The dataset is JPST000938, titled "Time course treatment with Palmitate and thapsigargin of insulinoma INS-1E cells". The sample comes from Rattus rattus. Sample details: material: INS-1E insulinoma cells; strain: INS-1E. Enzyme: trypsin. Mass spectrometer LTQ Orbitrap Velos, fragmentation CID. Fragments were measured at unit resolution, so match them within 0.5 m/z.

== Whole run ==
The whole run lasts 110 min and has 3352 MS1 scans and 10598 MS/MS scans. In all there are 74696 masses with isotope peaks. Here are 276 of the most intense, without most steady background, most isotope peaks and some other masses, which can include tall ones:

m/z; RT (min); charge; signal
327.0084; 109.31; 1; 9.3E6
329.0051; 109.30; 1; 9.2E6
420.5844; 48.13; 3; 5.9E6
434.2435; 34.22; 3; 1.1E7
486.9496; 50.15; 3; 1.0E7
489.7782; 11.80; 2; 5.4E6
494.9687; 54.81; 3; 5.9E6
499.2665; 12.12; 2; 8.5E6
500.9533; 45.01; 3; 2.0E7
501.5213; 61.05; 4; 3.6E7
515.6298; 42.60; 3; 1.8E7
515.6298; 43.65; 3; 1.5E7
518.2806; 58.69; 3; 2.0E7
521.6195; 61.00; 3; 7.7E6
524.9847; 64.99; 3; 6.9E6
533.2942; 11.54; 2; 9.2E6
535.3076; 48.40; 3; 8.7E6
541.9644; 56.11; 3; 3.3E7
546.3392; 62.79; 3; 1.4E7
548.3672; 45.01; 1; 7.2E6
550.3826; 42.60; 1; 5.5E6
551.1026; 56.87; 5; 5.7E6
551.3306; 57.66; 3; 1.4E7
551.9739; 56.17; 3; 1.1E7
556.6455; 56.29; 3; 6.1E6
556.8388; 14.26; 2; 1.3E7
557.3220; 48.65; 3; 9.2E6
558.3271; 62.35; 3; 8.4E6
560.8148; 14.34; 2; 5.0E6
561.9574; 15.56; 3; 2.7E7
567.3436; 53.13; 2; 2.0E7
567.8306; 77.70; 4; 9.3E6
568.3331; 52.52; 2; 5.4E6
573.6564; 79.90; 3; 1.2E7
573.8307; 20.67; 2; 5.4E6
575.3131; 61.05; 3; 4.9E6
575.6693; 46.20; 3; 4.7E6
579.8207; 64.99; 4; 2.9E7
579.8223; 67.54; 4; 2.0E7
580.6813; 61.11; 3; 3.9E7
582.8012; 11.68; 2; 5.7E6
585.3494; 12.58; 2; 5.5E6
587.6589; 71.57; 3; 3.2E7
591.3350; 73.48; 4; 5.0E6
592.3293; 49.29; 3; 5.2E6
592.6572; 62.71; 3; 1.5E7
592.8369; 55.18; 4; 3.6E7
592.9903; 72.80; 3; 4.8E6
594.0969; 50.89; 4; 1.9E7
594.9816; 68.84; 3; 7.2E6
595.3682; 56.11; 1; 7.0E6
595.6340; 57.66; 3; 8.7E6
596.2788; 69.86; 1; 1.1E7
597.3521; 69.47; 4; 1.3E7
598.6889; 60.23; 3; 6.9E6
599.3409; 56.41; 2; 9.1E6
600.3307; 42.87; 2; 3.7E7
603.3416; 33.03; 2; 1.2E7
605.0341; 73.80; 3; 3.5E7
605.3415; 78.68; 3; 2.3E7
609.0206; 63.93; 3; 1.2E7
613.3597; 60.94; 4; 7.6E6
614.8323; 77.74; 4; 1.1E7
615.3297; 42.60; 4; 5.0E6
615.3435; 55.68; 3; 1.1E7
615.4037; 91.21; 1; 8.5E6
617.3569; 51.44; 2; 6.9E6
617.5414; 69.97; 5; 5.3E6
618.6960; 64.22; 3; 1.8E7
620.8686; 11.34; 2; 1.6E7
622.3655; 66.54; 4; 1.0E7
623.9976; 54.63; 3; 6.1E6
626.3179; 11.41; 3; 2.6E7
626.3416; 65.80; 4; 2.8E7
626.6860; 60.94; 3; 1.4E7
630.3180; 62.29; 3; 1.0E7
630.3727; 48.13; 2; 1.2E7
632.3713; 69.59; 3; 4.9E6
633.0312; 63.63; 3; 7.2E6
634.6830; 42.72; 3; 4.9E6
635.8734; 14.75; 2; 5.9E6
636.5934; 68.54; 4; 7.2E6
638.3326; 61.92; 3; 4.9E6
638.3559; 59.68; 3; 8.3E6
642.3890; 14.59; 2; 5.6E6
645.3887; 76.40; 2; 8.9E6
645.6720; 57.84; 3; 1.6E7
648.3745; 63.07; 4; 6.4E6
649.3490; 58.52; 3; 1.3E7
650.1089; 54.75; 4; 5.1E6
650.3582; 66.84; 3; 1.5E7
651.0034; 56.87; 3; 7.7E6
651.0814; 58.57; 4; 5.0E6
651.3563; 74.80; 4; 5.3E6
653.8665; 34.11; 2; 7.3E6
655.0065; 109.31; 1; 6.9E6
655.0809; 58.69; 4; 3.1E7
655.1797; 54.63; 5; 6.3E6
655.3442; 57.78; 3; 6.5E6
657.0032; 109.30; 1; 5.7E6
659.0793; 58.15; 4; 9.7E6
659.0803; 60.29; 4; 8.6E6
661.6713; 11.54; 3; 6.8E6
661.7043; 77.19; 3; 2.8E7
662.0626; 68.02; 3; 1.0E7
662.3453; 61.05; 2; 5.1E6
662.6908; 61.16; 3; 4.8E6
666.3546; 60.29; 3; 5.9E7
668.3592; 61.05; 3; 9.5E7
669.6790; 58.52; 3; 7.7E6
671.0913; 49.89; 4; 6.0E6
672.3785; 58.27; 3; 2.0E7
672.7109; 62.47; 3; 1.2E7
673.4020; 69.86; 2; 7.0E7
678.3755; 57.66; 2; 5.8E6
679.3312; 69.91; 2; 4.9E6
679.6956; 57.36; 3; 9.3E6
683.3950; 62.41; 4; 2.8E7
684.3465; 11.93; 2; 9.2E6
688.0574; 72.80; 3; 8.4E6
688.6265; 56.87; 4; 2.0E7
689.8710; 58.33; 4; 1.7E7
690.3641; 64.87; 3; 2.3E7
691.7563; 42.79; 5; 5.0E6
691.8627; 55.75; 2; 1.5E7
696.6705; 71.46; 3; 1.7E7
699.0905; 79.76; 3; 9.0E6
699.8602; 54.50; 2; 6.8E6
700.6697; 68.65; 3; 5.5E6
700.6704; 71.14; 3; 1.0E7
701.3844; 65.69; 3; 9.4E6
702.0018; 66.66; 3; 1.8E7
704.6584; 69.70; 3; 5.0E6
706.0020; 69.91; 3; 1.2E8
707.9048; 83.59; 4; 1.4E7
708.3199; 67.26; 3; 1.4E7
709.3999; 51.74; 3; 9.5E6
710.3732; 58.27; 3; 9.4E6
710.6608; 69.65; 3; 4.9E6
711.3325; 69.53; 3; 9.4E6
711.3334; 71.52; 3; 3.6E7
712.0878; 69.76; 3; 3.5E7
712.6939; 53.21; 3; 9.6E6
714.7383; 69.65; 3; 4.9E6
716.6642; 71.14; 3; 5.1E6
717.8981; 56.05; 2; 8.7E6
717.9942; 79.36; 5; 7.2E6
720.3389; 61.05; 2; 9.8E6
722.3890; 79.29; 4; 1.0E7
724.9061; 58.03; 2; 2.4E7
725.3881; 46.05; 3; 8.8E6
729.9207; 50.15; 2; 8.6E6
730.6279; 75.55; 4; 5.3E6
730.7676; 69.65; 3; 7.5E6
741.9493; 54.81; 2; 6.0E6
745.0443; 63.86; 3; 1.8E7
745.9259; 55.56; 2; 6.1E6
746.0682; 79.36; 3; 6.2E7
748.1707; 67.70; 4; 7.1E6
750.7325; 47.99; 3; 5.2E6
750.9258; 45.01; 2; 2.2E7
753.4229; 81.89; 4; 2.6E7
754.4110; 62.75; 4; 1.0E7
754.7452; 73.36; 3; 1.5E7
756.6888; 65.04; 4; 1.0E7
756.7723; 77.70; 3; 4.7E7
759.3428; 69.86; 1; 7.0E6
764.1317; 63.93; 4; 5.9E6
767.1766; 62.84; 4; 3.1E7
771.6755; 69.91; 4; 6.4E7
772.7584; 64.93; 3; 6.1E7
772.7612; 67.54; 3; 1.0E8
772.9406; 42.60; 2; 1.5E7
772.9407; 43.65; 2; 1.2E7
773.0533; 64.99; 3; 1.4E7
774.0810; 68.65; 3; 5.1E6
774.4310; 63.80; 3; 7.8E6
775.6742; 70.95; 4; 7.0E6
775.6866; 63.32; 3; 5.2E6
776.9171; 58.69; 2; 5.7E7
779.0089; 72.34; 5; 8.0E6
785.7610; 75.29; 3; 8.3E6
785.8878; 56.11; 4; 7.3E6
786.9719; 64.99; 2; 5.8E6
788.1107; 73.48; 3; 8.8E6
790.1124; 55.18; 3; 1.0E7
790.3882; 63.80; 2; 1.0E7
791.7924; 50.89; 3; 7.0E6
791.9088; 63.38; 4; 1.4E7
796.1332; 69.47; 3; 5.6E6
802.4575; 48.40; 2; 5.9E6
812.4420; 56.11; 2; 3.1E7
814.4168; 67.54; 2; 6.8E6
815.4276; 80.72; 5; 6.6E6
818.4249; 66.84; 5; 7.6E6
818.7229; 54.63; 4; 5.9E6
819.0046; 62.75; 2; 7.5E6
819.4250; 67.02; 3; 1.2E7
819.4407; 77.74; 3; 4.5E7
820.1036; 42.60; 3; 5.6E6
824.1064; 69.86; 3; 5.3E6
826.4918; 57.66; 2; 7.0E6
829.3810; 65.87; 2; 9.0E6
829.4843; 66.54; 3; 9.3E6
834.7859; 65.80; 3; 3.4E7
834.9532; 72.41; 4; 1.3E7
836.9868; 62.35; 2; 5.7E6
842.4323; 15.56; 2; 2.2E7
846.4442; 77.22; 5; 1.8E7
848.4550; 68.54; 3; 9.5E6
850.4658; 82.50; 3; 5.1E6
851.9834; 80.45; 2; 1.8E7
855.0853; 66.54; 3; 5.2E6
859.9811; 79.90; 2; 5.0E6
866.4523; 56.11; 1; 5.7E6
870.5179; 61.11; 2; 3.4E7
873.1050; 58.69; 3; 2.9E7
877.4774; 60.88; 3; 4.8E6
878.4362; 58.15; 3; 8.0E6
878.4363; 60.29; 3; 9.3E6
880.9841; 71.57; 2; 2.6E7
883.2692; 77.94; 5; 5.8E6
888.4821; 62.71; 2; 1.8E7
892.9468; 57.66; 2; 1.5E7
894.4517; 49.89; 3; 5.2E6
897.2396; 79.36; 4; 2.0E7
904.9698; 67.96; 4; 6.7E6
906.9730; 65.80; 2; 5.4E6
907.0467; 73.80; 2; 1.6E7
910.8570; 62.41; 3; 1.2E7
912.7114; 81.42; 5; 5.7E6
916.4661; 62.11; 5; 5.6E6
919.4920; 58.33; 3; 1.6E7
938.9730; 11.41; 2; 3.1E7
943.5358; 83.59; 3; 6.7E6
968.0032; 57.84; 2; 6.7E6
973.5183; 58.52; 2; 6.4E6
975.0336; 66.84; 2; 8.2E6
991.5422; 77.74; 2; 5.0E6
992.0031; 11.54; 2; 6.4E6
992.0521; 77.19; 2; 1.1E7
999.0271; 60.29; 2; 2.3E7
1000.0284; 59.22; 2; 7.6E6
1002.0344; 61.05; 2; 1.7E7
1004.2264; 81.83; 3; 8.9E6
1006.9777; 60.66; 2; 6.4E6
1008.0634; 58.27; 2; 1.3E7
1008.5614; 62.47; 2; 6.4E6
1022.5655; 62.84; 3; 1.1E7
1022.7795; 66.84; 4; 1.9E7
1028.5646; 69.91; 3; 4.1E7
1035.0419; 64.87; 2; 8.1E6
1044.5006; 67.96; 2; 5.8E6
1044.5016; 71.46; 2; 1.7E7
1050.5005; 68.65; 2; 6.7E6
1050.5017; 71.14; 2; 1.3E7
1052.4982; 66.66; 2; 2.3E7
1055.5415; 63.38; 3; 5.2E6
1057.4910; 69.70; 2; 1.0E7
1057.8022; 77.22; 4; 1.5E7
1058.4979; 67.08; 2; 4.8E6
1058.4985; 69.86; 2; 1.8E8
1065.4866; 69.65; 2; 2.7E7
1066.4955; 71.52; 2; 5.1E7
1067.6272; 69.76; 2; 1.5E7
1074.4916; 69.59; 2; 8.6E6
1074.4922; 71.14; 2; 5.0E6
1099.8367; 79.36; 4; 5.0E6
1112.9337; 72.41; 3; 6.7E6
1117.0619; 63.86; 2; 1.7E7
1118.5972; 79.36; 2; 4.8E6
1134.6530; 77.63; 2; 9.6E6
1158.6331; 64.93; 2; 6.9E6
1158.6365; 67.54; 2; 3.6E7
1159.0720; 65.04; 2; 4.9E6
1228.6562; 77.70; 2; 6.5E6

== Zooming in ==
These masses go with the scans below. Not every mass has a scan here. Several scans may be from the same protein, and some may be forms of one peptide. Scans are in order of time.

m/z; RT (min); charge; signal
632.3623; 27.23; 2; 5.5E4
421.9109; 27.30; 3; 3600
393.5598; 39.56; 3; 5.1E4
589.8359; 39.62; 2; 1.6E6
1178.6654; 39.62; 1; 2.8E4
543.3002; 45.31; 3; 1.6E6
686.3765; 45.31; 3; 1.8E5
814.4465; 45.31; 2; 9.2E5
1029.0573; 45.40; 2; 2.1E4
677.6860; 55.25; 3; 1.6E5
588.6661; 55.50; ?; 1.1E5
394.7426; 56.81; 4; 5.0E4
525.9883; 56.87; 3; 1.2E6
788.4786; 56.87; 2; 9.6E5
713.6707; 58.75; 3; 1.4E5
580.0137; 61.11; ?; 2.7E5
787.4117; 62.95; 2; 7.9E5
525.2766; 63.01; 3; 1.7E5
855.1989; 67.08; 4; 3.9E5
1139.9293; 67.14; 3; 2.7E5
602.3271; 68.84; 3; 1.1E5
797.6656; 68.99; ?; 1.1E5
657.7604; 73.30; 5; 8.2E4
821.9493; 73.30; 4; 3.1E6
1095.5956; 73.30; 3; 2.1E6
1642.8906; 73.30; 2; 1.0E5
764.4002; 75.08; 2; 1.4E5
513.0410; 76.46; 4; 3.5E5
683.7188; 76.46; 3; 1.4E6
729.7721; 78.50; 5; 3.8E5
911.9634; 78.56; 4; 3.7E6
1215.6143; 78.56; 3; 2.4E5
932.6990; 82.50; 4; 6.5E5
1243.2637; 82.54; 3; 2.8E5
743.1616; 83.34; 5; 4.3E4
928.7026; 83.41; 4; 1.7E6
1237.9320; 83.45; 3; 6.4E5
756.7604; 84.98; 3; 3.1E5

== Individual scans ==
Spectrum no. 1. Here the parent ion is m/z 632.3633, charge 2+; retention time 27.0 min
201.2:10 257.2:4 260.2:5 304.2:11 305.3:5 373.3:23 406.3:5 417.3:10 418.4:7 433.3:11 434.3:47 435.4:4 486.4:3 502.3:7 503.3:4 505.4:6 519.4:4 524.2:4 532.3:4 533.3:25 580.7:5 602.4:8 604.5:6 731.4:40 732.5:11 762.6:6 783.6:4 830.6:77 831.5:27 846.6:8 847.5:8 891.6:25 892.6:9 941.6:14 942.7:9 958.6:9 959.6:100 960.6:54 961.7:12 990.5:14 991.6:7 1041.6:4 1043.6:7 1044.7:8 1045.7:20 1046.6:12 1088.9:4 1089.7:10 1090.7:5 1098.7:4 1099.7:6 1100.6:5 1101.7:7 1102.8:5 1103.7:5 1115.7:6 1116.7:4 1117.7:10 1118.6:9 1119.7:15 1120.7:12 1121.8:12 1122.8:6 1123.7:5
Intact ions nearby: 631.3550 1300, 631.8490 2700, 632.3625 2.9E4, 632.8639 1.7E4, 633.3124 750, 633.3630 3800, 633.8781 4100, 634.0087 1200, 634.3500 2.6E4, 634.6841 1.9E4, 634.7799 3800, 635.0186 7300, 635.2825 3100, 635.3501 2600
Peptide call: [+304.2054]-EVTQEVVR
Match confidence: high
Fragment assignments:
  830.6 y7
  434.3 b1
  731.4 y6
  831.5 y7 iso1
  891.6 b5
  533.3 b2
  373.3 y3
  990.5 b6
  732.5 y6 iso1
  1089.7 b7
  892.6 b5 iso1
  502.3 y4
  991.6 b6 iso1
  505.4 a2
  406.3 a1
  1090.7 b7 iso1
  435.4 b1 iso1
  257.2 y2-NH3

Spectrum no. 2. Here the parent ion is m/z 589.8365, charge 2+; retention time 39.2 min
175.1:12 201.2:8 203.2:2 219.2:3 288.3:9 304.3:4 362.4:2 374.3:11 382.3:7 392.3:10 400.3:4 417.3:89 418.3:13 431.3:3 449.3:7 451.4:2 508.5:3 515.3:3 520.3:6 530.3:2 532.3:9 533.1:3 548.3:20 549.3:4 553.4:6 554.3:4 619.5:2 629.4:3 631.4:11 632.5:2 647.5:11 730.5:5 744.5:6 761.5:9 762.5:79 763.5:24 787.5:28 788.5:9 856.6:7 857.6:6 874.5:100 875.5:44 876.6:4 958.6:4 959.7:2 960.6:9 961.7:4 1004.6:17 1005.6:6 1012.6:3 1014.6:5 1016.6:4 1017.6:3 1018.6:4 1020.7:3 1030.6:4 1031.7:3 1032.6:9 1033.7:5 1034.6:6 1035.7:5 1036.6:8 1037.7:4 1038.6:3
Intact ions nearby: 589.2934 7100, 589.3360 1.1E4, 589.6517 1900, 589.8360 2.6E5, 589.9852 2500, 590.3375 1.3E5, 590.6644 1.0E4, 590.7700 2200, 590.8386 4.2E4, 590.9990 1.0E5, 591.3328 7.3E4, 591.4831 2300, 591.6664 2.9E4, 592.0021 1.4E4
Peptide call: [+304.2054]-SGVVDLER
Match confidence: high
Fragment assignments:
  417.3 y3
  762.5 b5
  787.5 y7
  763.5 b5 iso1
  548.3 b3
  1004.6 b7
  418.3 y3 iso1
  175.1 y1
  647.5 b4
  631.4 y5
  392.3 b1
  788.5 y7 iso1
  532.3 y4
  449.3 b2
  520.3 a3
  1005.6 b7 iso1
  744.5 b5-H2O
  730.5 y6
  400.3 y3-NH3
  549.3 b3 iso1
  304.3 y2
  431.3 b2-H2O
  515.3 y4-NH3
  533.1 y4 iso1
  629.4 b4-H2O
  632.5 y5 iso1
  530.3 b3-H2O

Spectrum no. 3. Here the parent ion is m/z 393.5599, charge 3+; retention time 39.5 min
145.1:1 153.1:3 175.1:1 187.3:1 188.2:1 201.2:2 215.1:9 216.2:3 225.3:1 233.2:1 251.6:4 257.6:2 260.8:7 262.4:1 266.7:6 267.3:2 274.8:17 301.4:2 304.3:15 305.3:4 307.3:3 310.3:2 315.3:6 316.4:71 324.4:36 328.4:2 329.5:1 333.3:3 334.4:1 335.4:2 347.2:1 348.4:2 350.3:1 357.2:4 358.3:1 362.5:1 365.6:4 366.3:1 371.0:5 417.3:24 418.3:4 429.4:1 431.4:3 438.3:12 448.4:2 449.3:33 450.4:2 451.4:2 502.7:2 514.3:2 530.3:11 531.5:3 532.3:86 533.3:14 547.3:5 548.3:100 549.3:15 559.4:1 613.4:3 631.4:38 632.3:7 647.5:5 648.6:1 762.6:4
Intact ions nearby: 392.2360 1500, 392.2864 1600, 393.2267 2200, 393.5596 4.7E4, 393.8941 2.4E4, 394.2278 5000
The same neutral mass as scan 2, at another charge and at about the same time. The peaks in common include that scan's b2, b3, b4, b5, y2, y3, y4 and y5.
Peptide call: [+304.2054]-SGVVDLER
Match confidence: high
Fragment assignments:
  548.3 b3
  532.3 y4
  316.4 y5++
  631.4 y5
  324.4 b4++
  449.3 b2
  417.3 y3
  274.8 b3++
  304.3 y2
  549.3 b3 iso1
  533.3 y4 iso1
  438.3 b6++
  530.3 b3-H2O
  632.3 y5 iso1
  315.3 b4-H2O++
  266.7 y4++
  647.5 b4
  418.3 y3 iso1
  762.6 b5
  307.3 y5-H2O++
  431.4 b2-H2O
  531.5 b3-H2O iso1
  613.4 y5-H2O
  450.4 b2 iso1
  648.6 b4 iso1

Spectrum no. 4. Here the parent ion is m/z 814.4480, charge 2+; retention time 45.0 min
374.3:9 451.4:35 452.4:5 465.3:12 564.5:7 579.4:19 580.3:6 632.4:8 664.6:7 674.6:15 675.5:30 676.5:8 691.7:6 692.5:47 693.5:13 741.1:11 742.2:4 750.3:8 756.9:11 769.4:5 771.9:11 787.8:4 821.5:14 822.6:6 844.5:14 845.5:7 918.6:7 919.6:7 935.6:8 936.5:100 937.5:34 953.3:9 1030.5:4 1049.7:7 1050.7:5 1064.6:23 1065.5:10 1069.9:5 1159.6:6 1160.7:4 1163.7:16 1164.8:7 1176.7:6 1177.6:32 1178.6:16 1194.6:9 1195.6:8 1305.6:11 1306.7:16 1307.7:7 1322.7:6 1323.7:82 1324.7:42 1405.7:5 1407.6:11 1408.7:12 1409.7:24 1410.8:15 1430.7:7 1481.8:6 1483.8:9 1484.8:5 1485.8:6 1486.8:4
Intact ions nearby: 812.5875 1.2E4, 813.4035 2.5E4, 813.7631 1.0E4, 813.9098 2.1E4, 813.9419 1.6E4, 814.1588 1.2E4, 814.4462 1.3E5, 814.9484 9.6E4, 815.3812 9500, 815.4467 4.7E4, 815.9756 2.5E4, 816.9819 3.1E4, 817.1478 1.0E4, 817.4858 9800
Peptide call: [+304.2054]-C[+57.0215]NLEDQIK[+304.2054]
Match confidence: high
Fragment assignments:
  936.5 y5 or b5
  692.5 y3
  451.4 y1
  1177.6 b7
  675.5 y3-NH3 or b3-NH3
  1064.6 b6
  579.4 b2
  1163.7 y7
  1178.6 b7 iso1
  674.6 y3-H2O or b3-H2O
  821.5 b4
  693.5 y3 iso1
  465.3 b1
  1065.5 b6 iso1
  564.5 y2
  1049.7 y6
  664.6 a3
  1164.8 y7 iso1
  1159.6 b7-H2O
  580.3 b2 iso1
  822.6 b4 iso1
  1050.7 y6 iso1
  452.4 y1 iso1

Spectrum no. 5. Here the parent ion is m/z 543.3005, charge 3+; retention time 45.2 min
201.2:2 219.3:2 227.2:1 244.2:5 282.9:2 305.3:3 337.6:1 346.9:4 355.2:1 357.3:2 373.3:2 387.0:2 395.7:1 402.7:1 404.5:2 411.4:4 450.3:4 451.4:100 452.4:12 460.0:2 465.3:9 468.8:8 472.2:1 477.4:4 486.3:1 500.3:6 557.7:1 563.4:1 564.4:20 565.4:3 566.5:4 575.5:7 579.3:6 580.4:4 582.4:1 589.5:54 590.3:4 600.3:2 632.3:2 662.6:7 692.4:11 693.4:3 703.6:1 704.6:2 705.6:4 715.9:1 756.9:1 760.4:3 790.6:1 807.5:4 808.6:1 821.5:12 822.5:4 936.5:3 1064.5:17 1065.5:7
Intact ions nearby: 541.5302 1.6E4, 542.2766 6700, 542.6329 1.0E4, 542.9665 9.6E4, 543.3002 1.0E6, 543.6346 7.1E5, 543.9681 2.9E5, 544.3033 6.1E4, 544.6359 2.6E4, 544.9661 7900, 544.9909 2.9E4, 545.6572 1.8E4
The same neutral mass as scan 4, at another charge and at about the same time. The peaks in common include scan 4's b1, b2, b4, b6, y1 and y2.
Peptide call: [+304.2054]-C[+57.0215]NLEDQIK[+304.2054]
Match confidence: high
Fragment assignments:
  451.4 y1
  589.5 b7++
  564.4 y2
  1064.5 b6
  821.5 b4
  452.4 y1 iso1
  692.4 b3 or y3
  465.3 b1
  468.8 y5++ or b5++
  1065.5 b6 iso1
  579.3 b2
  822.5 b4 iso1
  807.5 y4
  411.4 b4++
  565.4 y2 iso1
  404.5 y4++
  808.6 y4 iso1

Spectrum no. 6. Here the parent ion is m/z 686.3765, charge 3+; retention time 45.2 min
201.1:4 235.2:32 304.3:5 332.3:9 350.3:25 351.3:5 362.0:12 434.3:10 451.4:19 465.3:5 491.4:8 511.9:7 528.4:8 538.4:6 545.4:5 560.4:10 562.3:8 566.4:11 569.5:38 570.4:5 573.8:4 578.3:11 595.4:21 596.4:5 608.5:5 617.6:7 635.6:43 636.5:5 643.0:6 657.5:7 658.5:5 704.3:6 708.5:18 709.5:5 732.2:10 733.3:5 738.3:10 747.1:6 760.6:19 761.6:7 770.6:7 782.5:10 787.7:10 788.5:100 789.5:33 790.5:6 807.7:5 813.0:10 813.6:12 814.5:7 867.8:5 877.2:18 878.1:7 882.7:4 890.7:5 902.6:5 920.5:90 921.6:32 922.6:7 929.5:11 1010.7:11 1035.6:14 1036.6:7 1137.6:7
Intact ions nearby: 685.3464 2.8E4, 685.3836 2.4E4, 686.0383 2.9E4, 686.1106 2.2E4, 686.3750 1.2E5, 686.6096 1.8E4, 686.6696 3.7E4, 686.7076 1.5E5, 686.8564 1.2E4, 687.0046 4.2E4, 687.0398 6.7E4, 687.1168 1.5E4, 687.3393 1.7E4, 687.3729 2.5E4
Peptide call: [+304.2054]-EGSPIPHDPDLGSK[+304.2054]
Match confidence: high
Fragment assignments:
  788.5 b5
  920.5 y6
  635.6 y9++
  569.5 b8++
  789.5 b5 iso1
  921.6 y6 iso1
  595.4 y3
  451.4 y1
  760.6 b12++
  708.5 y4
  1035.6 y7
  578.3 b3
  560.4 b8-H2O++ or b3-H2O
  732.2 b11++
  434.3 b1
  491.4 b2
  511.9 b7++
  1036.6 y7 iso1
  1137.6 b8
  657.5 b4-H2O
  538.4 y2
  709.5 y4 iso1
  596.4 y3 iso1
  902.6 y6-H2O

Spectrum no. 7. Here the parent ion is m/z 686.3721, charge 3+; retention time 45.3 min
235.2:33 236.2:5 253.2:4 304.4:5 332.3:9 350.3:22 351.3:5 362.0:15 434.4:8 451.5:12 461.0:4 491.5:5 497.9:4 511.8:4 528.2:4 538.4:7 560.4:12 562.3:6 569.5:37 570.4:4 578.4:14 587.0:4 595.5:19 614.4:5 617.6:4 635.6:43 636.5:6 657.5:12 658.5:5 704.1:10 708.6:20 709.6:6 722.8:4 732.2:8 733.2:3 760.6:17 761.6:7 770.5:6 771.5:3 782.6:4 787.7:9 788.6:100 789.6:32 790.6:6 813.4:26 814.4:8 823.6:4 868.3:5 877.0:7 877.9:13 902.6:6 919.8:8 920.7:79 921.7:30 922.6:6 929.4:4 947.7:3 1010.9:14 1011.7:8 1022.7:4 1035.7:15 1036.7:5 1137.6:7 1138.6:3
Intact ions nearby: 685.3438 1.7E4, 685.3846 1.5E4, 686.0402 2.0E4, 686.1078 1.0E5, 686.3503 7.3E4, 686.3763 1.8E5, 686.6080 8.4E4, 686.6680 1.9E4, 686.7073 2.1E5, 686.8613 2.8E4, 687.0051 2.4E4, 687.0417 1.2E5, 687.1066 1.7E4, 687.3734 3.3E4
Same precursor as scan 6 and at about the same time. Recurring here: that scan's b12++, y1, y2, y3, y4, y6, y7 and y9++.
Peptide call: [+304.2054]-EGSPIPHDPDLGSK[+304.2054]
Match confidence: high
Fragment assignments:
  788.6 b5
  920.7 y6
  635.6 y9++
  569.5 b8++
  789.6 b5 iso1
  921.7 y6 iso1
  708.6 y4
  595.5 y3
  760.6 b12++
  1035.7 y7
  578.4 b3
  657.5 b4-H2O
  560.4 b3-H2O or b8-H2O++
  451.5 y1
  434.4 b1
  1137.6 b8
  538.4 y2
  902.6 y6-H2O
  770.5 b5-H2O
  709.6 y4 iso1
  491.5 b2
  658.5 b4-H2O iso1
  1036.7 y7 iso1
  587.0 y8++
  1022.7 b7
  823.6 y5
  771.5 b5-H2O iso1
  1138.6 b8 iso1

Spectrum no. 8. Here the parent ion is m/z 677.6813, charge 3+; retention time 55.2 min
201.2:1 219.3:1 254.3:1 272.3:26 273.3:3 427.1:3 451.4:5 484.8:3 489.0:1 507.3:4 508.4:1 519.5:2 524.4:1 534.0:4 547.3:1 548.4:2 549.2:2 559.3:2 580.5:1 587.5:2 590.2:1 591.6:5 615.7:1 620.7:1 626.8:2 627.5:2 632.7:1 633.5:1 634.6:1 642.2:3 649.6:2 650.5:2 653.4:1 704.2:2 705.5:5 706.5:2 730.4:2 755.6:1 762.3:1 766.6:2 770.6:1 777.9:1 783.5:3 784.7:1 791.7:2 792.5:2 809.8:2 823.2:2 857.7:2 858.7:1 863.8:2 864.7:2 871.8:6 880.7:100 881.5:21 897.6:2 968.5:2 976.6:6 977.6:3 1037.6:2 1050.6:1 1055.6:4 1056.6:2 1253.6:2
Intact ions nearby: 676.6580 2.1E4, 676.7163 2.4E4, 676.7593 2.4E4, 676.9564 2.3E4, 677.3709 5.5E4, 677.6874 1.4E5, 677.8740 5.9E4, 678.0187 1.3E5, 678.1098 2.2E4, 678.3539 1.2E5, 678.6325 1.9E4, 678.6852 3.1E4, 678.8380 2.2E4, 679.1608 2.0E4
Peptide call: [+304.2054]-SDYINASPIIEHDPR
Match confidence: fairly high
Fragment assignments:
  880.7 b13++
  272.3 y2
  976.6 y8
  1055.6 b7
  977.6 y8 iso1
  783.5 b4
  897.6 b5
  766.6 y6
  1056.6 b7 iso1
  784.7 b4 iso1

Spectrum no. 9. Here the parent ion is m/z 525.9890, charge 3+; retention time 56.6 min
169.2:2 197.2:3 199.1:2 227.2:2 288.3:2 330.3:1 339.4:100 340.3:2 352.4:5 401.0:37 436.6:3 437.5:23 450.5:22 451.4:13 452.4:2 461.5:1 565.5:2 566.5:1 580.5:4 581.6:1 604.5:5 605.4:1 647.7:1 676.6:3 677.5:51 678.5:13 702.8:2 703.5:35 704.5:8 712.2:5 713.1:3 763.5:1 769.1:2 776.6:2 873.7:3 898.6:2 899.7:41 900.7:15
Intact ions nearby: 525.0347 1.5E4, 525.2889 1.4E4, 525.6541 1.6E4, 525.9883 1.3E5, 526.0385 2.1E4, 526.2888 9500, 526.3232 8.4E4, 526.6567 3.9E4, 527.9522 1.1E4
Peptide call: [+304.2054]-ALDVPVPEK[+304.2054]
Match confidence: high
Fragment assignments:
  339.4 y3++
  677.5 y3
  899.7 b6
  401.0 b5++
  703.5 b4
  437.5 y5++
  450.5 b6++
  900.7 b6 iso1
  678.5 y3 iso1
  451.4 y1
  704.5 b4 iso1
  604.5 b3
  352.4 b4++
  580.5 y2
  873.7 y5
  452.4 y1 iso1
  776.6 y4
  605.4 b3 iso1
  581.6 y2 iso1

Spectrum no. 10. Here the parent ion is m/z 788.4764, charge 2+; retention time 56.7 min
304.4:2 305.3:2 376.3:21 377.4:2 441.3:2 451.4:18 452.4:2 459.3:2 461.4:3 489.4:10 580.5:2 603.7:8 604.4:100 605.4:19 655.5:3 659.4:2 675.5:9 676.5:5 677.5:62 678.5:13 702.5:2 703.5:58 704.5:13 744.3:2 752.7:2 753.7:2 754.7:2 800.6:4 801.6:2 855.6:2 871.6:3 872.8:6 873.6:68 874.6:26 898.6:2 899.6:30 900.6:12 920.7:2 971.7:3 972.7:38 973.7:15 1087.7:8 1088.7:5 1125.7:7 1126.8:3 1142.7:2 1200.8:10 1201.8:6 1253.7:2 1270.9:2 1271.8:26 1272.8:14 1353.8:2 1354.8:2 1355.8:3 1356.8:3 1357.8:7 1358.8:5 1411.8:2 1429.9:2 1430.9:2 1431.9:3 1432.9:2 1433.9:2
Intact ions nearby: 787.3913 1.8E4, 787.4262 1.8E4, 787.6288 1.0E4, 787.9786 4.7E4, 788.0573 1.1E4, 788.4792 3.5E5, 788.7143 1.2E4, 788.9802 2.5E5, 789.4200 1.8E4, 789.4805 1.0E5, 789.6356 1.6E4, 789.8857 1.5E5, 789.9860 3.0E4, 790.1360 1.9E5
The same neutral mass as scan 9, in a different charge state and at about the same time. Recurring here: that scan's b3, b4, b6, y1, y2, y3 and y5.
Peptide call: [+304.2054]-ALDVPVPEK[+304.2054]
Match confidence: high
Fragment assignments:
  604.4 b3
  873.6 y5
  677.5 y3
  703.5 b4
  972.7 y6
  899.6 b6
  874.6 y5 iso1
  376.3 b1
  605.4 b3 iso1
  451.4 y1
  973.7 y6 iso1
  678.5 y3 iso1
  704.5 b4 iso1
  900.6 b6 iso1
  489.4 b2
  1200.8 y8
  675.5 a4
  1087.7 y7
  1125.7 b8
  1201.8 y8 iso1
  1088.7 y7 iso1
  800.6 b5
  871.6 a6
  1126.8 b8 iso1
  461.4 a2
  659.4 y3-H2O
  855.6 y5-H2O
  377.4 b1 iso1
  801.6 b5 iso1
  452.4 y1 iso1
  580.5 y2

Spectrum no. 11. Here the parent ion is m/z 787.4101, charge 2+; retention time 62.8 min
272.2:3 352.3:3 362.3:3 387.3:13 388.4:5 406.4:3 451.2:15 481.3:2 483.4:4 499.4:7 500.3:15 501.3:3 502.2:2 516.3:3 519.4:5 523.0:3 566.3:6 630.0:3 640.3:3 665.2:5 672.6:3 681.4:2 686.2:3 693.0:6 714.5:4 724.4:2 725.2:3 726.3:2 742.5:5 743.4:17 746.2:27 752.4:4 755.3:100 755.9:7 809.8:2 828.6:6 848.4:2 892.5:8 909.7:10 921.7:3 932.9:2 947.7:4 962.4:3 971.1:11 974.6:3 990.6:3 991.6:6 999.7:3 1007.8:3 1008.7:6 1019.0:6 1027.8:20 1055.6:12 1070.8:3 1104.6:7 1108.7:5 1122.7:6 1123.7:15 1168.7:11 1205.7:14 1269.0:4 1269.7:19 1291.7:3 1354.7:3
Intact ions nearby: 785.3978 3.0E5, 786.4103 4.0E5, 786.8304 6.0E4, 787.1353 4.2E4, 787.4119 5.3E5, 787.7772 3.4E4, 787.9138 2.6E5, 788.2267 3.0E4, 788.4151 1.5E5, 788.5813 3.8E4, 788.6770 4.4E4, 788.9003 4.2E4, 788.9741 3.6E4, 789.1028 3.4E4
Peptide call: [+304.2054]-TIYNLVDM[+15.9949]ER
Match confidence: high
Fragment assignments:
  451.2 y3
  1123.7 b7
  1055.6 y8
  1168.7 y9
  909.7 b5
  892.5 y7
  1008.7 b6
  566.3 y4
  991.6 b6-NH3
  519.4 b2
  406.4 b1
  990.6 b6-H2O

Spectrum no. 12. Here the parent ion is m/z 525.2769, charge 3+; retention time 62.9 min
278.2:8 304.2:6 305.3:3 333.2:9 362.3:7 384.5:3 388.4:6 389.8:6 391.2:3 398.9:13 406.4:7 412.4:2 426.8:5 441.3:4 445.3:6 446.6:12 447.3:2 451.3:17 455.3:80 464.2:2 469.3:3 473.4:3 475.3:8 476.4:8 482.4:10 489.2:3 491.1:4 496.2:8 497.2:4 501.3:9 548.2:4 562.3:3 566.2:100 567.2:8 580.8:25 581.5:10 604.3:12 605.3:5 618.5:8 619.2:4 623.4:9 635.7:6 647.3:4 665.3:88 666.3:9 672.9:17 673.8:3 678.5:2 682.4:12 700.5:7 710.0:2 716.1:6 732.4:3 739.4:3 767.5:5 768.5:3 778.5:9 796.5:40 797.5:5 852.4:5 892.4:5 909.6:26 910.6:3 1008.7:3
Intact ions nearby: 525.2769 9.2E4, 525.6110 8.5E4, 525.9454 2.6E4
Same neutral mass as scan 11, at another charge and at about the same time. Shared peaks include scan 11's b1, b5, b6, y3, y4 and y7.
Peptide call: [+304.2054]-TIYNLVDM[+15.9949]ER
Match confidence: high
Fragment assignments:
  566.2 y4
  665.3 y5
  455.3 b5++
  796.5 b4
  909.6 b5
  451.3 y3
  398.9 b4++
  446.6 y7++ or b5-H2O++
  682.4 b3
  666.3 y5 iso1
  778.5 y6
  501.3 b2-H2O
  333.2 y5++
  567.2 y4 iso1
  406.4 b1
  700.5 b9++
  389.8 y6++
  304.2 y2
  797.5 b4 iso1
  892.4 y7
  910.6 b5 iso1
  562.3 b7++
  1008.7 b6

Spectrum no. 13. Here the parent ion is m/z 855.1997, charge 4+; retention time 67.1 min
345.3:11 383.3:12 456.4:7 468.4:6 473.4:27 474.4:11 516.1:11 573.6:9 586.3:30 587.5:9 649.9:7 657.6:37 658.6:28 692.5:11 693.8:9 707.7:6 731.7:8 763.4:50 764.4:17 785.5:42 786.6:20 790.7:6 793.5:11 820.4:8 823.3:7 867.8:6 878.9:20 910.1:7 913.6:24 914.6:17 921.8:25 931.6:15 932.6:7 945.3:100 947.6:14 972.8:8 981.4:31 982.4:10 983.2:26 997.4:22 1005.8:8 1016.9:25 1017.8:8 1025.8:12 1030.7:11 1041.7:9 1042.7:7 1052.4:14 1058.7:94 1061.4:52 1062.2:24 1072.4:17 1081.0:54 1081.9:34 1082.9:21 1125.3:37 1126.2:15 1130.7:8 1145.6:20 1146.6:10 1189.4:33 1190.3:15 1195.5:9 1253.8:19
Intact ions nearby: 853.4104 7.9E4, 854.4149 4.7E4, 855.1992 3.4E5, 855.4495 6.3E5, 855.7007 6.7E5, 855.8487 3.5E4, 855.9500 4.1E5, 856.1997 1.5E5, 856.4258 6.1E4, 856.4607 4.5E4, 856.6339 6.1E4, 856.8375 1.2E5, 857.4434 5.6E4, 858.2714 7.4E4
Peptide call: [+304.2054]-SNGEAPAVDLGAADLAHVQQQQQQALQVAR
Match confidence: high
Fragment assignments:
  1081.0 y20++
  1061.4 b19++
  763.4 b5
  785.5 y7
  657.6 y6
  1125.3 b20++
  1189.4 b21++
  981.4 y17++
  586.3 y5
  473.4 y4
  1016.9 y18++
  913.6 y8
  997.4 b18++
  1145.6 b9
  786.6 y7 iso1
  914.6 y8 iso1
  764.4 b5 iso1
  931.6 b7
  947.6 b17++
  1052.4 y19++ or b19-H2O++
  1030.7 b8
  692.5 b4
  345.3 y3
  474.4 y4 iso1
  1146.6 b9 iso1
  587.5 y5 iso1
  1041.7 y9
  932.6 b7 iso1
  456.4 y4-NH3
  1042.7 y9 iso1

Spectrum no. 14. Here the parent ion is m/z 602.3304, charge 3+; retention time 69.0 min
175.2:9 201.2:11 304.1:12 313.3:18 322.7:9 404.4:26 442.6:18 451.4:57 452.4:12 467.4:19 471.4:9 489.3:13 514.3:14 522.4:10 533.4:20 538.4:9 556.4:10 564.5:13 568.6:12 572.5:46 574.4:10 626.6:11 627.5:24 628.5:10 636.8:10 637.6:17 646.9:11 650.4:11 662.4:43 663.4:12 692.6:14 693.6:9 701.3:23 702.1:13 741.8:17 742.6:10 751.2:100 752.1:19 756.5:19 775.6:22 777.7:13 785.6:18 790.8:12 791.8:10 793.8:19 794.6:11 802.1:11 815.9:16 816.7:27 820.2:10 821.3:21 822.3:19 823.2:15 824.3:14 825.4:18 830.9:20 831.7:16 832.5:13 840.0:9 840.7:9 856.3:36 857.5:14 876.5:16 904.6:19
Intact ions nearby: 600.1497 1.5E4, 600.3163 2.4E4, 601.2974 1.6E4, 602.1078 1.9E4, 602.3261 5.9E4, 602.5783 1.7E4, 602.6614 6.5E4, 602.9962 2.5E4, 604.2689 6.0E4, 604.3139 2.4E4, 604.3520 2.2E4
Peptide call: [+304.2054]-VEELEQELARER
Match confidence: fairly high
Fragment assignments:
  751.2 b10++
  451.4 y7++
  572.5 y9++
  662.4 b3
  404.4 b1
  775.6 b4
  533.4 b2
  904.6 b5
  815.9 b11++
  514.3 y4-NH3
  663.4 b3 iso1
  304.1 y2
  175.2 y1

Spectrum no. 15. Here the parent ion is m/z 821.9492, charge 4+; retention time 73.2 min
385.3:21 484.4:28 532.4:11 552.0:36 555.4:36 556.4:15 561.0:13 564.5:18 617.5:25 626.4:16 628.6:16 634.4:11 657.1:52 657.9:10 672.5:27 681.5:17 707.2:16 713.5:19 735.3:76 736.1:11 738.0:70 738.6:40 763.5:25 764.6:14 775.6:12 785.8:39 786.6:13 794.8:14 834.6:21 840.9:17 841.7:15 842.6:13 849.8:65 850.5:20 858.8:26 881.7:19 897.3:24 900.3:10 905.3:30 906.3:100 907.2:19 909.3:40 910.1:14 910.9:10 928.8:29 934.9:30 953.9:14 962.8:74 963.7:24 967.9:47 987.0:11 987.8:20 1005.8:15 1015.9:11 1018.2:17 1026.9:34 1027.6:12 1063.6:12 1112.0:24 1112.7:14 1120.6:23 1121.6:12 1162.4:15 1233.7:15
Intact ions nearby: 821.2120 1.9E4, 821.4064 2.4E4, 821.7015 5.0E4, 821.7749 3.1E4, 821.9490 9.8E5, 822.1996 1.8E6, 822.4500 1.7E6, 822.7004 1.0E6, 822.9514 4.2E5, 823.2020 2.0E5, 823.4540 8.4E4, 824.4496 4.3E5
Peptide call: [+304.2054]-SELEAQTGLQILQTGVGQREESAAVLPR
Match confidence: high
Fragment assignments:
  906.3 y17++
  735.3 y14++
  962.8 y18++
  738.0 b11++
  849.8 y16++
  657.1 y12++
  909.3 b14++
  785.8 y15++
  555.4 y5
  1026.9 y19++
  484.4 y4
  763.5 b4
  1112.0 y21++
  1120.6 b8
  385.3 y3
  834.6 b5
  713.5 y7
  564.5 y10++
  628.6 y11++
  626.4 y6
  1233.7 b9
  556.4 y5 iso1
  1162.4 y22++
  764.6 b4 iso1
  1063.6 b7
  1121.6 b8 iso1
  987.0 b16++
  1015.9 b17++
  634.4 b3

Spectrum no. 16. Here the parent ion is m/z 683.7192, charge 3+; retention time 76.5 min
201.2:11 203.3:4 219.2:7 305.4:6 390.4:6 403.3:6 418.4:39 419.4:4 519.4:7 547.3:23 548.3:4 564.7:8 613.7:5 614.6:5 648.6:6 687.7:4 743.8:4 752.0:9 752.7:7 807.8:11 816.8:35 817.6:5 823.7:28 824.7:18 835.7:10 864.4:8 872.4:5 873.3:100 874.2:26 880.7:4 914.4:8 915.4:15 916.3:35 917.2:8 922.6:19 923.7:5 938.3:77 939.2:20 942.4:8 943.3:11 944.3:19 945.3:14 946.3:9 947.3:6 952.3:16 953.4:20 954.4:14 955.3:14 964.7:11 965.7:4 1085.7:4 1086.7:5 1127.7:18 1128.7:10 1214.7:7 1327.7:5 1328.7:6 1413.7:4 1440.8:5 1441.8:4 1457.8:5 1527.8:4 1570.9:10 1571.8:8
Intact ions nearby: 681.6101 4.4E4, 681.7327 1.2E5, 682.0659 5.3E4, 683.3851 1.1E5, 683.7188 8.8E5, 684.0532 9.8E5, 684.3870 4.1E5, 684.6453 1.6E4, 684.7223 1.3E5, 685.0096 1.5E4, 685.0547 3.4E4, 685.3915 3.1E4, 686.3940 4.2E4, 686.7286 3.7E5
Peptide call: [+304.2054]-IEEFVYEK[+304.2054]LDR
Match confidence: high
Fragment assignments:
  938.3 b10++
  418.4 b1
  816.8 y10++
  823.7 b4
  547.3 b2
  922.6 b5
  824.7 b4 iso1
  1127.7 y6
  964.7 y5
  1128.7 y6 iso1
  835.7 y4
  752.0 y9++
  564.7 y6++
  1214.7 b7
  519.4 a2
  403.3 y3
  390.4 a1
  648.6 a3
  923.7 b5 iso1
  419.4 b1 iso1
  880.7 b9++
  965.7 y5 iso1
  687.7 y8++
  548.3 b2 iso1
  1085.7 b6

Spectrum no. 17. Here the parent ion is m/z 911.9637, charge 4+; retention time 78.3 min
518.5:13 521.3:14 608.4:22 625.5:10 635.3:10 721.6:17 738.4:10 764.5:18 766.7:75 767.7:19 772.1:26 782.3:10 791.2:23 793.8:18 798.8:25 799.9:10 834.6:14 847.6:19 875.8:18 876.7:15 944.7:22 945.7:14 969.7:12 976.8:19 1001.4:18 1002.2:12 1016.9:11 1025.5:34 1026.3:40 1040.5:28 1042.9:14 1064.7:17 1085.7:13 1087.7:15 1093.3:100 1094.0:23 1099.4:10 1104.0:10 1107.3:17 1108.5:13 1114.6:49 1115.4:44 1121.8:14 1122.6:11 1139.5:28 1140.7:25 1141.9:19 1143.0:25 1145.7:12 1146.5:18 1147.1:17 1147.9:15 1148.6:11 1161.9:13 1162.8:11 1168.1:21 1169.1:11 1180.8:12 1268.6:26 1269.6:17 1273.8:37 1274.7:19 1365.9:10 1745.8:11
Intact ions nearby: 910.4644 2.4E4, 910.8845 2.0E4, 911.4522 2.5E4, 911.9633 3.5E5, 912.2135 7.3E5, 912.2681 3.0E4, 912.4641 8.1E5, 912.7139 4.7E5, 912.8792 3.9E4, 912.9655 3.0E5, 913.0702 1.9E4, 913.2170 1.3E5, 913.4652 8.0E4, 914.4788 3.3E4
Peptide call: [+304.2054]-SENEEFVEVGRLGPSDYFGEIALLM[+15.9949]NRPR
Match confidence: high
Fragment assignments:
  1273.8 b20++
  1025.5 b16++
  1040.5 b6
  1139.5 b7 or y20++
  1268.6 b8
  791.2 b11++
  976.8 y17++
  847.6 b12++ or y14-NH3++
  764.5 b4
  1107.3 b17++
  1269.6 b8 iso1
  521.3 b2
  1180.8 b18++
  635.3 b3
  1365.9 b22++

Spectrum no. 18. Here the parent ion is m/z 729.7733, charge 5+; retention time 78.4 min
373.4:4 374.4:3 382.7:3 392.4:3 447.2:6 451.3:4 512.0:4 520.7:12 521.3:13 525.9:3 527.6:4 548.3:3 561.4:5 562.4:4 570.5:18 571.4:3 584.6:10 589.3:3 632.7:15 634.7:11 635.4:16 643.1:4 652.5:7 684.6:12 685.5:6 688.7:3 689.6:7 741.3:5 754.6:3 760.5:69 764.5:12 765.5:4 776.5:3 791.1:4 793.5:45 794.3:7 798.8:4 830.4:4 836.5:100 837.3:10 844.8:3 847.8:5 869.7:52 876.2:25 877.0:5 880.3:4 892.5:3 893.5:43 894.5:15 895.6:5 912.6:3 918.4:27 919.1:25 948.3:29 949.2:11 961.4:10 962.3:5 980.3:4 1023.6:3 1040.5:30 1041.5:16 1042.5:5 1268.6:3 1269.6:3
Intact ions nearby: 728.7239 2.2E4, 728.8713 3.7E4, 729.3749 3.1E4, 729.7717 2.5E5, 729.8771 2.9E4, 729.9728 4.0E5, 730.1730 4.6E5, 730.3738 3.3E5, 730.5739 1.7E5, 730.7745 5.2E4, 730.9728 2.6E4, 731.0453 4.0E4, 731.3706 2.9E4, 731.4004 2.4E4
The same neutral mass as scan 17, in a different charge state and at about the same time. The peaks in common include scan 17's b2, b3, b4, b6, b8 and b11++.
Peptide call: [+304.2054]-SENEEFVEVGRLGPSDYFGEIALLM[+15.9949]NRPR
Match confidence: high
Fragment assignments:
  836.5 y22+++
  760.5 y20+++
  793.5 y21+++
  893.5 b5
  1040.5 b6
  948.3 y16++
  918.4 y24+++
  876.2 b13++
  570.5 b7++
  635.4 b3
  1041.5 b6 iso1
  632.7 y16+++
  894.5 b5 iso1
  521.3 b2
  684.6 b9++
  764.5 b4
  961.4 y25+++
  791.1 b11++
  765.5 b4 iso1
  1268.6 b8
  392.4 b1
  1023.6 b6-NH3
  1269.6 b8 iso1

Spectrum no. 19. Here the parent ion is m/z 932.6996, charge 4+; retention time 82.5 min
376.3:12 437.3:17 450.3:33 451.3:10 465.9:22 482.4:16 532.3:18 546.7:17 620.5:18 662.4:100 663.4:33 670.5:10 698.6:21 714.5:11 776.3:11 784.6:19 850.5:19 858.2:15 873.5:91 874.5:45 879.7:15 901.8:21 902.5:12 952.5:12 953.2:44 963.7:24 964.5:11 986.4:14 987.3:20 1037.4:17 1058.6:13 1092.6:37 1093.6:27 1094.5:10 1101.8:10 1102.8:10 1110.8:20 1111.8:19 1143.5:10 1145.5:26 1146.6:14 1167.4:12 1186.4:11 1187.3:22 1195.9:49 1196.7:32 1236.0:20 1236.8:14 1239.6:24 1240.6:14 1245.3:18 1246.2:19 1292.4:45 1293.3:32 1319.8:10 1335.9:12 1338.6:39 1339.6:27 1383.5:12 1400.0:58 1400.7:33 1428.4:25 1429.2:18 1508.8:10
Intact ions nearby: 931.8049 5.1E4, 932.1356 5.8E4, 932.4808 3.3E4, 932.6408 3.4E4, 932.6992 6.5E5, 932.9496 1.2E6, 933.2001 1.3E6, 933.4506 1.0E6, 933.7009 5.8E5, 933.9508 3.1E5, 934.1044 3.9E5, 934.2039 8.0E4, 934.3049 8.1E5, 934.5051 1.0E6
Peptide call: [+304.2054]-ASC[+57.0215]P[+15.9949]NLEFVGLM[+15.9949]TIGSFGHDLSQGPNPDFQR
Match confidence: medium
Fragment assignments:
  662.4 y5
  873.5 y7
  1400.0 b23++
  1195.9 y22++
  1292.4 b21++
  874.5 y7 iso1
  1338.6 b9
  1092.6 b7
  663.4 y5 iso1
  450.3 y3
  1339.6 b9 iso1
  1093.6 b7 iso1
  1145.5 y10
  1428.4 b24++
  1239.6 b8
  465.9 y8++
  901.8 y16++
  1110.8 y20++
  784.6 y14++
  850.5 b5
  1245.3 y23++
  620.5 y17+++ or b8++
  437.3 y7++
  879.7 y24+++
  858.2 y15++
  1146.6 y10 iso1
  1240.6 b8 iso1
  1058.6 y9
  376.3 b1
  1167.4 y21++
  1335.9 b22++
  1383.5 y25++
  776.3 y6
  451.3 y3 iso1
  1508.8 b11

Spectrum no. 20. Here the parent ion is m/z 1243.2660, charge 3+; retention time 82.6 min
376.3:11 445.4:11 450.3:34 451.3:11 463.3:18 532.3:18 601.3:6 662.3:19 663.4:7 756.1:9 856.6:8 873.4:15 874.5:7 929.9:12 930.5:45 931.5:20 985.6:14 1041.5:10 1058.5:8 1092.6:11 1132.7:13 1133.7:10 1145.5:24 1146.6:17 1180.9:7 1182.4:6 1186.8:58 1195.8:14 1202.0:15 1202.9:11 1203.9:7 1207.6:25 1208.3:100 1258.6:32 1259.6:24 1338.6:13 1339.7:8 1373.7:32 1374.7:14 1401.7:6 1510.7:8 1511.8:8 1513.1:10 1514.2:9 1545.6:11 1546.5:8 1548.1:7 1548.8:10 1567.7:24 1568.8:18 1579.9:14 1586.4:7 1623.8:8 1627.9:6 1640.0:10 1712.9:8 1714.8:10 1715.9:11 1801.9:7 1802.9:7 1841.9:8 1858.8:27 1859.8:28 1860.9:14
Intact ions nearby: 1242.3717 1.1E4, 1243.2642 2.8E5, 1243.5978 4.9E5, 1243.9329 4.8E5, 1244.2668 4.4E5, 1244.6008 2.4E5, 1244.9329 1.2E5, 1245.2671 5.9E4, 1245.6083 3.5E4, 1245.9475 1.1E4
Peptide call: [+304.2054]-ASC[+57.0215]P[+15.9949]NLEFVGLM[+15.9949]TIGSFGHDLSQGPNPDFQR
Match confidence: medium
Fragment assignments:
  1186.8 y22-H2O++
  930.5 y8
  450.3 y3
  1373.7 y12
  1258.6 y11
  1859.8 y17 iso1
  1858.8 y17
  1145.5 y10
  1259.6 y11 iso1
  1567.7 y14
  931.5 y8 iso1
  662.3 y5
  463.3 b2
  1568.8 y14 iso1
  1146.6 y10 iso1
  873.4 y7
  1374.7 y12 iso1
  1195.8 y22++
  1338.6 b9
  929.9 y17++
  1715.9 y15 iso1
  451.3 y3 iso1
  1092.6 b7
  376.3 b1
  1041.5 y9-NH3
  1640.0 b28++
  1714.8 y15
  756.1 y13++
  1510.7 y13
  1058.5 y9
  1511.8 y13 iso1
  1339.7 b9 iso1
  1802.9 y16 iso1
  663.4 y5 iso1
  1801.9 y16
  874.5 y7 iso1
  1627.9 a12
  601.3 y16+++

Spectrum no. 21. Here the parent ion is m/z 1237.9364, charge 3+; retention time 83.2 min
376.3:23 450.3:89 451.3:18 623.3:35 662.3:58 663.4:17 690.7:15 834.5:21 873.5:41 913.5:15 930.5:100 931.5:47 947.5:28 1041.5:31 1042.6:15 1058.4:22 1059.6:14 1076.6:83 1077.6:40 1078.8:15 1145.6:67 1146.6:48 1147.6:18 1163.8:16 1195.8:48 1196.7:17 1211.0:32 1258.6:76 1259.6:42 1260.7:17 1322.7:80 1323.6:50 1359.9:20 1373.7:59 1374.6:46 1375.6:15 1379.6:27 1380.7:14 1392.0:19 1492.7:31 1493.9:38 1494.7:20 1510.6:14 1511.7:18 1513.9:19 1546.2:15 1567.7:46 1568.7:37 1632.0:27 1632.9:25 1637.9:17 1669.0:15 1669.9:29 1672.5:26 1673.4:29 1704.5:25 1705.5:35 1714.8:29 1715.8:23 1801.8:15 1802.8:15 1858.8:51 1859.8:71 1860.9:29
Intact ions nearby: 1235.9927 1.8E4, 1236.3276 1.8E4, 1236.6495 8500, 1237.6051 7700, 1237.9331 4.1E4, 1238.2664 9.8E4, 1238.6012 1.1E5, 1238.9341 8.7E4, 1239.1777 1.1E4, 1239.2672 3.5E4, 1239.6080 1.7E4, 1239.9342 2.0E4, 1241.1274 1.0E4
Peptide call: [+304.2054]-ASC[+57.0215]PNLEFVGLM[+15.9949]TIGSFGHDLSQGPNPDFQR
Match confidence: fairly high
Fragment assignments:
  930.5 y8
  450.3 y3
  1076.6 b7
  1322.7 b9
  1258.6 y11
  1859.8 y17 iso1
  1145.6 y10
  1373.7 y12
  662.3 y5
  1858.8 y17
  1323.6 b9 iso1
  1146.6 y10 iso1
  1195.8 y22++
  931.5 y8 iso1
  1374.6 y12 iso1
  1567.7 y14
  1259.6 y11 iso1
  873.5 y7
  1077.6 b7 iso1
  1568.7 y14 iso1
  1705.5 b29++
  623.3 b3
  1041.5 y9-NH3
  1492.7 b11
  1714.8 y15
  947.5 b6
  1632.0 b28++
  1379.6 b10
  376.3 b1
  1715.8 y15 iso1
  1058.4 y9
  834.5 b5
  1392.0 b23++
  451.3 y3 iso1
  663.4 y5 iso1
  1669.0 y30++
  1801.8 y16
  1042.6 y9-NH3 iso1
  1802.8 y16 iso1
  1510.6 y13
  1059.6 y9 iso1
  1380.7 b10 iso1

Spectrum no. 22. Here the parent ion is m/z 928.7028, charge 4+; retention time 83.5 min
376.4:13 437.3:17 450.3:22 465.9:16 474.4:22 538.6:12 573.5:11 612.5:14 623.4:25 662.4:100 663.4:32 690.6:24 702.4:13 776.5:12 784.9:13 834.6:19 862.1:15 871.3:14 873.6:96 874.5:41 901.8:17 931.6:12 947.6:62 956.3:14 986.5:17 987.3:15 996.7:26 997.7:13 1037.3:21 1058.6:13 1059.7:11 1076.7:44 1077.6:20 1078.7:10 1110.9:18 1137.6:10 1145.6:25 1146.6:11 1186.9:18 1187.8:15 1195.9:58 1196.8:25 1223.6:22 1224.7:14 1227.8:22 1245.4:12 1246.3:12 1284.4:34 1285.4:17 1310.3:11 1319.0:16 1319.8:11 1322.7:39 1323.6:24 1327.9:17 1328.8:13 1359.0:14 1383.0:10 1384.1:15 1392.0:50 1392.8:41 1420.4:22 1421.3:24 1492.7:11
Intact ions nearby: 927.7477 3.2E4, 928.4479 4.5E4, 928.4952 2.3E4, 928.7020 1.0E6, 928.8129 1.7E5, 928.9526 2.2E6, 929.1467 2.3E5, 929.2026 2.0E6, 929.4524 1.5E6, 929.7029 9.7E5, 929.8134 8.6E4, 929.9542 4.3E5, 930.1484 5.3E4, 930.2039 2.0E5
Same neutral mass as scan 21, at another charge and at about the same time. Recurring here: that scan's b9, b23++, y3, y5, y7, y9, y10 and y22++.
Peptide call: [+304.2054]-ASC[+57.0215]PNLEFVGLM[+15.9949]TIGSFGHDLSQGPNPDFQR
Match confidence: high
Fragment assignments:
  662.4 y5
  873.6 y7
  947.6 b6
  1195.9 y22++
  1392.0 b23++
  1076.7 b7
  874.5 y7 iso1
  1322.7 b9
  1284.4 b21++
  663.4 y5 iso1
  623.4 b3
  1145.6 y10
  1323.6 b9 iso1
  1227.8 b20++
  1223.6 b8
  1420.4 b24++
  450.3 y3
  1037.3 y19++
  1077.6 b7 iso1
  834.6 b5
  1110.9 y20++
  986.5 y18++
  901.8 y16++
  437.3 y7++
  1327.9 b22++
  465.9 y8++
  1319.0 y24++ or b22-H2O++
  1224.7 b8 iso1
  956.3 b15++
  376.4 b1
  1058.6 y9
  702.4 b4-H2O
  1245.4 y23++
  776.5 y6
  1492.7 y13-H2O or b11
  1146.6 y10 iso1
  1059.7 y9 iso1
  573.5 y10++
  1383.0 b23-H2O++ or y25++

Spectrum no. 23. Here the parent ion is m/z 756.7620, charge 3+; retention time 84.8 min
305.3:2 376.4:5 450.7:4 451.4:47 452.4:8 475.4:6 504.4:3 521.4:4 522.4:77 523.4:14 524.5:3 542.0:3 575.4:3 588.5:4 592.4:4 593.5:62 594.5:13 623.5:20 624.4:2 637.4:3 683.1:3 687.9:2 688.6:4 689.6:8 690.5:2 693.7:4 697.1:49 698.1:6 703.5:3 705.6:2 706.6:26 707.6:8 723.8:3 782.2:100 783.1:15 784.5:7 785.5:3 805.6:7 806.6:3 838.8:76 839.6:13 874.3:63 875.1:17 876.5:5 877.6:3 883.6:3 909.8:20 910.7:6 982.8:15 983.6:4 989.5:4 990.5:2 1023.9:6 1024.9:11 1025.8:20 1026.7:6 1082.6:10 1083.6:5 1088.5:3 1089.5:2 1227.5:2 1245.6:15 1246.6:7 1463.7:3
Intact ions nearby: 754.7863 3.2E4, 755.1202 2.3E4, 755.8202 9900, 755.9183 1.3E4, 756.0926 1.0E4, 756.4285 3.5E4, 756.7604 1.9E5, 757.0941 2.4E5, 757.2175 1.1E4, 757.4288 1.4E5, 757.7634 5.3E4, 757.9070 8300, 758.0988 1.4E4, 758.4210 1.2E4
Peptide call: [+304.2054]-AVLDSYEYFAVLAAK[+304.2054]
Match confidence: high
Fragment assignments:
  782.2 b11++
  522.4 y2
  838.8 b12++
  874.3 b13++
  593.5 y3
  697.1 b9++
  451.4 y1
  706.6 y4
  623.5 b8++
  909.8 b14++
  1245.6 b8
  523.4 y2 iso1
  594.5 y3 iso1
  1082.6 b7
  689.6 y4-NH3
  707.6 y4 iso1
  452.4 y1 iso1
  805.6 y5
  1246.6 b8 iso1
  475.4 b2
  1083.6 b7 iso1
  376.4 b1
  876.5 y6
  588.5 b3
  504.4 y2-H2O
  1463.7 b10
  575.4 y3-H2O
  806.6 y5 iso1
  877.6 y6 iso1
  542.0 b7++
  703.5 b4
  690.5 y4-NH3 iso1
  687.9 b9-H2O++

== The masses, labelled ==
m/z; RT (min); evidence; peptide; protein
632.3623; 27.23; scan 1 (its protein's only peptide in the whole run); [+304.2054]-EVTQEVVR; Evpl (rests on one peptide)
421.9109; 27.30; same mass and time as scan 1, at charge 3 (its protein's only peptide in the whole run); [+304.2054]-EVTQEVVR; Evpl (rests on one peptide)
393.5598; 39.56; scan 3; [+304.2054]-SGVVDLER; Mia3
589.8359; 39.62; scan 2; [+304.2054]-SGVVDLER; Mia3
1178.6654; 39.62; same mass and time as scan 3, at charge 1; [+304.2054]-SGVVDLER; Mia3
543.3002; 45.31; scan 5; [+304.2054]-C[+57.0215]NLEDQIK[+304.2054]; Mia3
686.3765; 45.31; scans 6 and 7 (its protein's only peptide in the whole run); [+304.2054]-EGSPIPHDPDLGSK[+304.2054]; Foxk1 (rests on one peptide)
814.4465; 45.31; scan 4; [+304.2054]-C[+57.0215]NLEDQIK[+304.2054]; Mia3
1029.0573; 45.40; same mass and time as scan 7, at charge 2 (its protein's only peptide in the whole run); [+304.2054]-EGSPIPHDPDLGSK[+304.2054]; Foxk1 (rests on one peptide)
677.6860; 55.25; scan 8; [+304.2054]-SDYINASPIIEHDPR; Ptprn
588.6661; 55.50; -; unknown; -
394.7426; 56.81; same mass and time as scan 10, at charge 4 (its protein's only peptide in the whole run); [+304.2054]-ALDVPVPEK[+304.2054]; Fsd1l (rests on one peptide)
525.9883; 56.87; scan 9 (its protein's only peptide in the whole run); [+304.2054]-ALDVPVPEK[+304.2054]; Fsd1l (rests on one peptide)
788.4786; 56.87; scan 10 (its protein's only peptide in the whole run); [+304.2054]-ALDVPVPEK[+304.2054]; Fsd1l (rests on one peptide)
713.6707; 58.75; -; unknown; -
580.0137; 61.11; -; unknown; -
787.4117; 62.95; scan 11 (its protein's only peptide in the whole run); [+304.2054]-TIYNLVDM[+15.9949]ER; Ints13 (rests on one peptide)
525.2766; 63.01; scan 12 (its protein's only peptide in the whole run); [+304.2054]-TIYNLVDM[+15.9949]ER; Ints13 (rests on one peptide)
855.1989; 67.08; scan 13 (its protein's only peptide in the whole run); [+304.2054]-SNGEAPAVDLGAADLAHVQQQQQQALQVAR; Foxp1 (rests on one peptide)
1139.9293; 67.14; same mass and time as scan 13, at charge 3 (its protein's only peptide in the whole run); [+304.2054]-SNGEAPAVDLGAADLAHVQQQQQQALQVAR; Foxp1 (rests on one peptide)
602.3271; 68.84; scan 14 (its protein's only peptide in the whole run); [+304.2054]-VEELEQELARER; Uba5 (rests on one peptide)
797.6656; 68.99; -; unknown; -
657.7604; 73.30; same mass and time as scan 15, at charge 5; [+304.2054]-SELEAQTGLQILQTGVGQREESAAVLPR; Ptprn
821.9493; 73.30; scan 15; [+304.2054]-SELEAQTGLQILQTGVGQREESAAVLPR; Ptprn
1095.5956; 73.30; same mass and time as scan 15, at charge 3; [+304.2054]-SELEAQTGLQILQTGVGQREESAAVLPR; Ptprn
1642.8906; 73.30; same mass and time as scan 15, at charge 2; [+304.2054]-SELEAQTGLQILQTGVGQREESAAVLPR; Ptprn
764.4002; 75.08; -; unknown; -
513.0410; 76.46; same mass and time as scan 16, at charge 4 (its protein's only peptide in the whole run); [+304.2054]-IEEFVYEK[+304.2054]LDR; Sh3glb1 (rests on one peptide)
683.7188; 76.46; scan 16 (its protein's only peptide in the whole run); [+304.2054]-IEEFVYEK[+304.2054]LDR; Sh3glb1 (rests on one peptide)
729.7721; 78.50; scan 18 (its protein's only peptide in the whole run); [+304.2054]-SENEEFVEVGRLGPSDYFGEIALLM[+15.9949]NRPR; Prkar1a (rests on one peptide)
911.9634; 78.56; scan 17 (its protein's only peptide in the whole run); [+304.2054]-SENEEFVEVGRLGPSDYFGEIALLM[+15.9949]NRPR; Prkar1a (rests on one peptide)
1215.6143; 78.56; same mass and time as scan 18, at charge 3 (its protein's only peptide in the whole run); [+304.2054]-SENEEFVEVGRLGPSDYFGEIALLM[+15.9949]NRPR; Prkar1a (rests on one peptide)
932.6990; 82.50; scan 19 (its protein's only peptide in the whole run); [+304.2054]-ASC[+57.0215]P[+15.9949]NLEFVGLM[+15.9949]TIGSFGHDLSQGPNPDFQR (uncertain); Plpbp, if the peptide is right (rests on one peptide)
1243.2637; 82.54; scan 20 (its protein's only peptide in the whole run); [+304.2054]-ASC[+57.0215]P[+15.9949]NLEFVGLM[+15.9949]TIGSFGHDLSQGPNPDFQR (uncertain); Plpbp, if the peptide is right (rests on one peptide)
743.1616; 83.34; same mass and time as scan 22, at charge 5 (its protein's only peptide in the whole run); [+304.2054]-ASC[+57.0215]PNLEFVGLM[+15.9949]TIGSFGHDLSQGPNPDFQR; Plpbp (rests on one peptide)
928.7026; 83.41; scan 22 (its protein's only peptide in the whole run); [+304.2054]-ASC[+57.0215]PNLEFVGLM[+15.9949]TIGSFGHDLSQGPNPDFQR; Plpbp (rests on one peptide)
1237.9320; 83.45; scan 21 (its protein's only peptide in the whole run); [+304.2054]-ASC[+57.0215]PNLEFVGLM[+15.9949]TIGSFGHDLSQGPNPDFQR; Plpbp (rests on one peptide)
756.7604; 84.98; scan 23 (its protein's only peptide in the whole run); [+304.2054]-AVLDSYEYFAVLAAK[+304.2054]; Mrps10 (rests on one peptide)

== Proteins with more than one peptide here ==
- Scans 2, 3, 4 and 5: 2 peptides of MIA SH3 domain ER export factor 3 (Mia3, A0ABK0LMS4, Rattus norvegicus). These scans cover residues 394-401 and 1552-1559 of its 1968 residues.
- Scans 8 and 15: 2 peptides of Receptor-type tyrosine-protein phosphatase-like N (Ptprn, Q63259, Rattus norvegicus). These scans cover residues 543-570 and 766-780 of its 983 residues.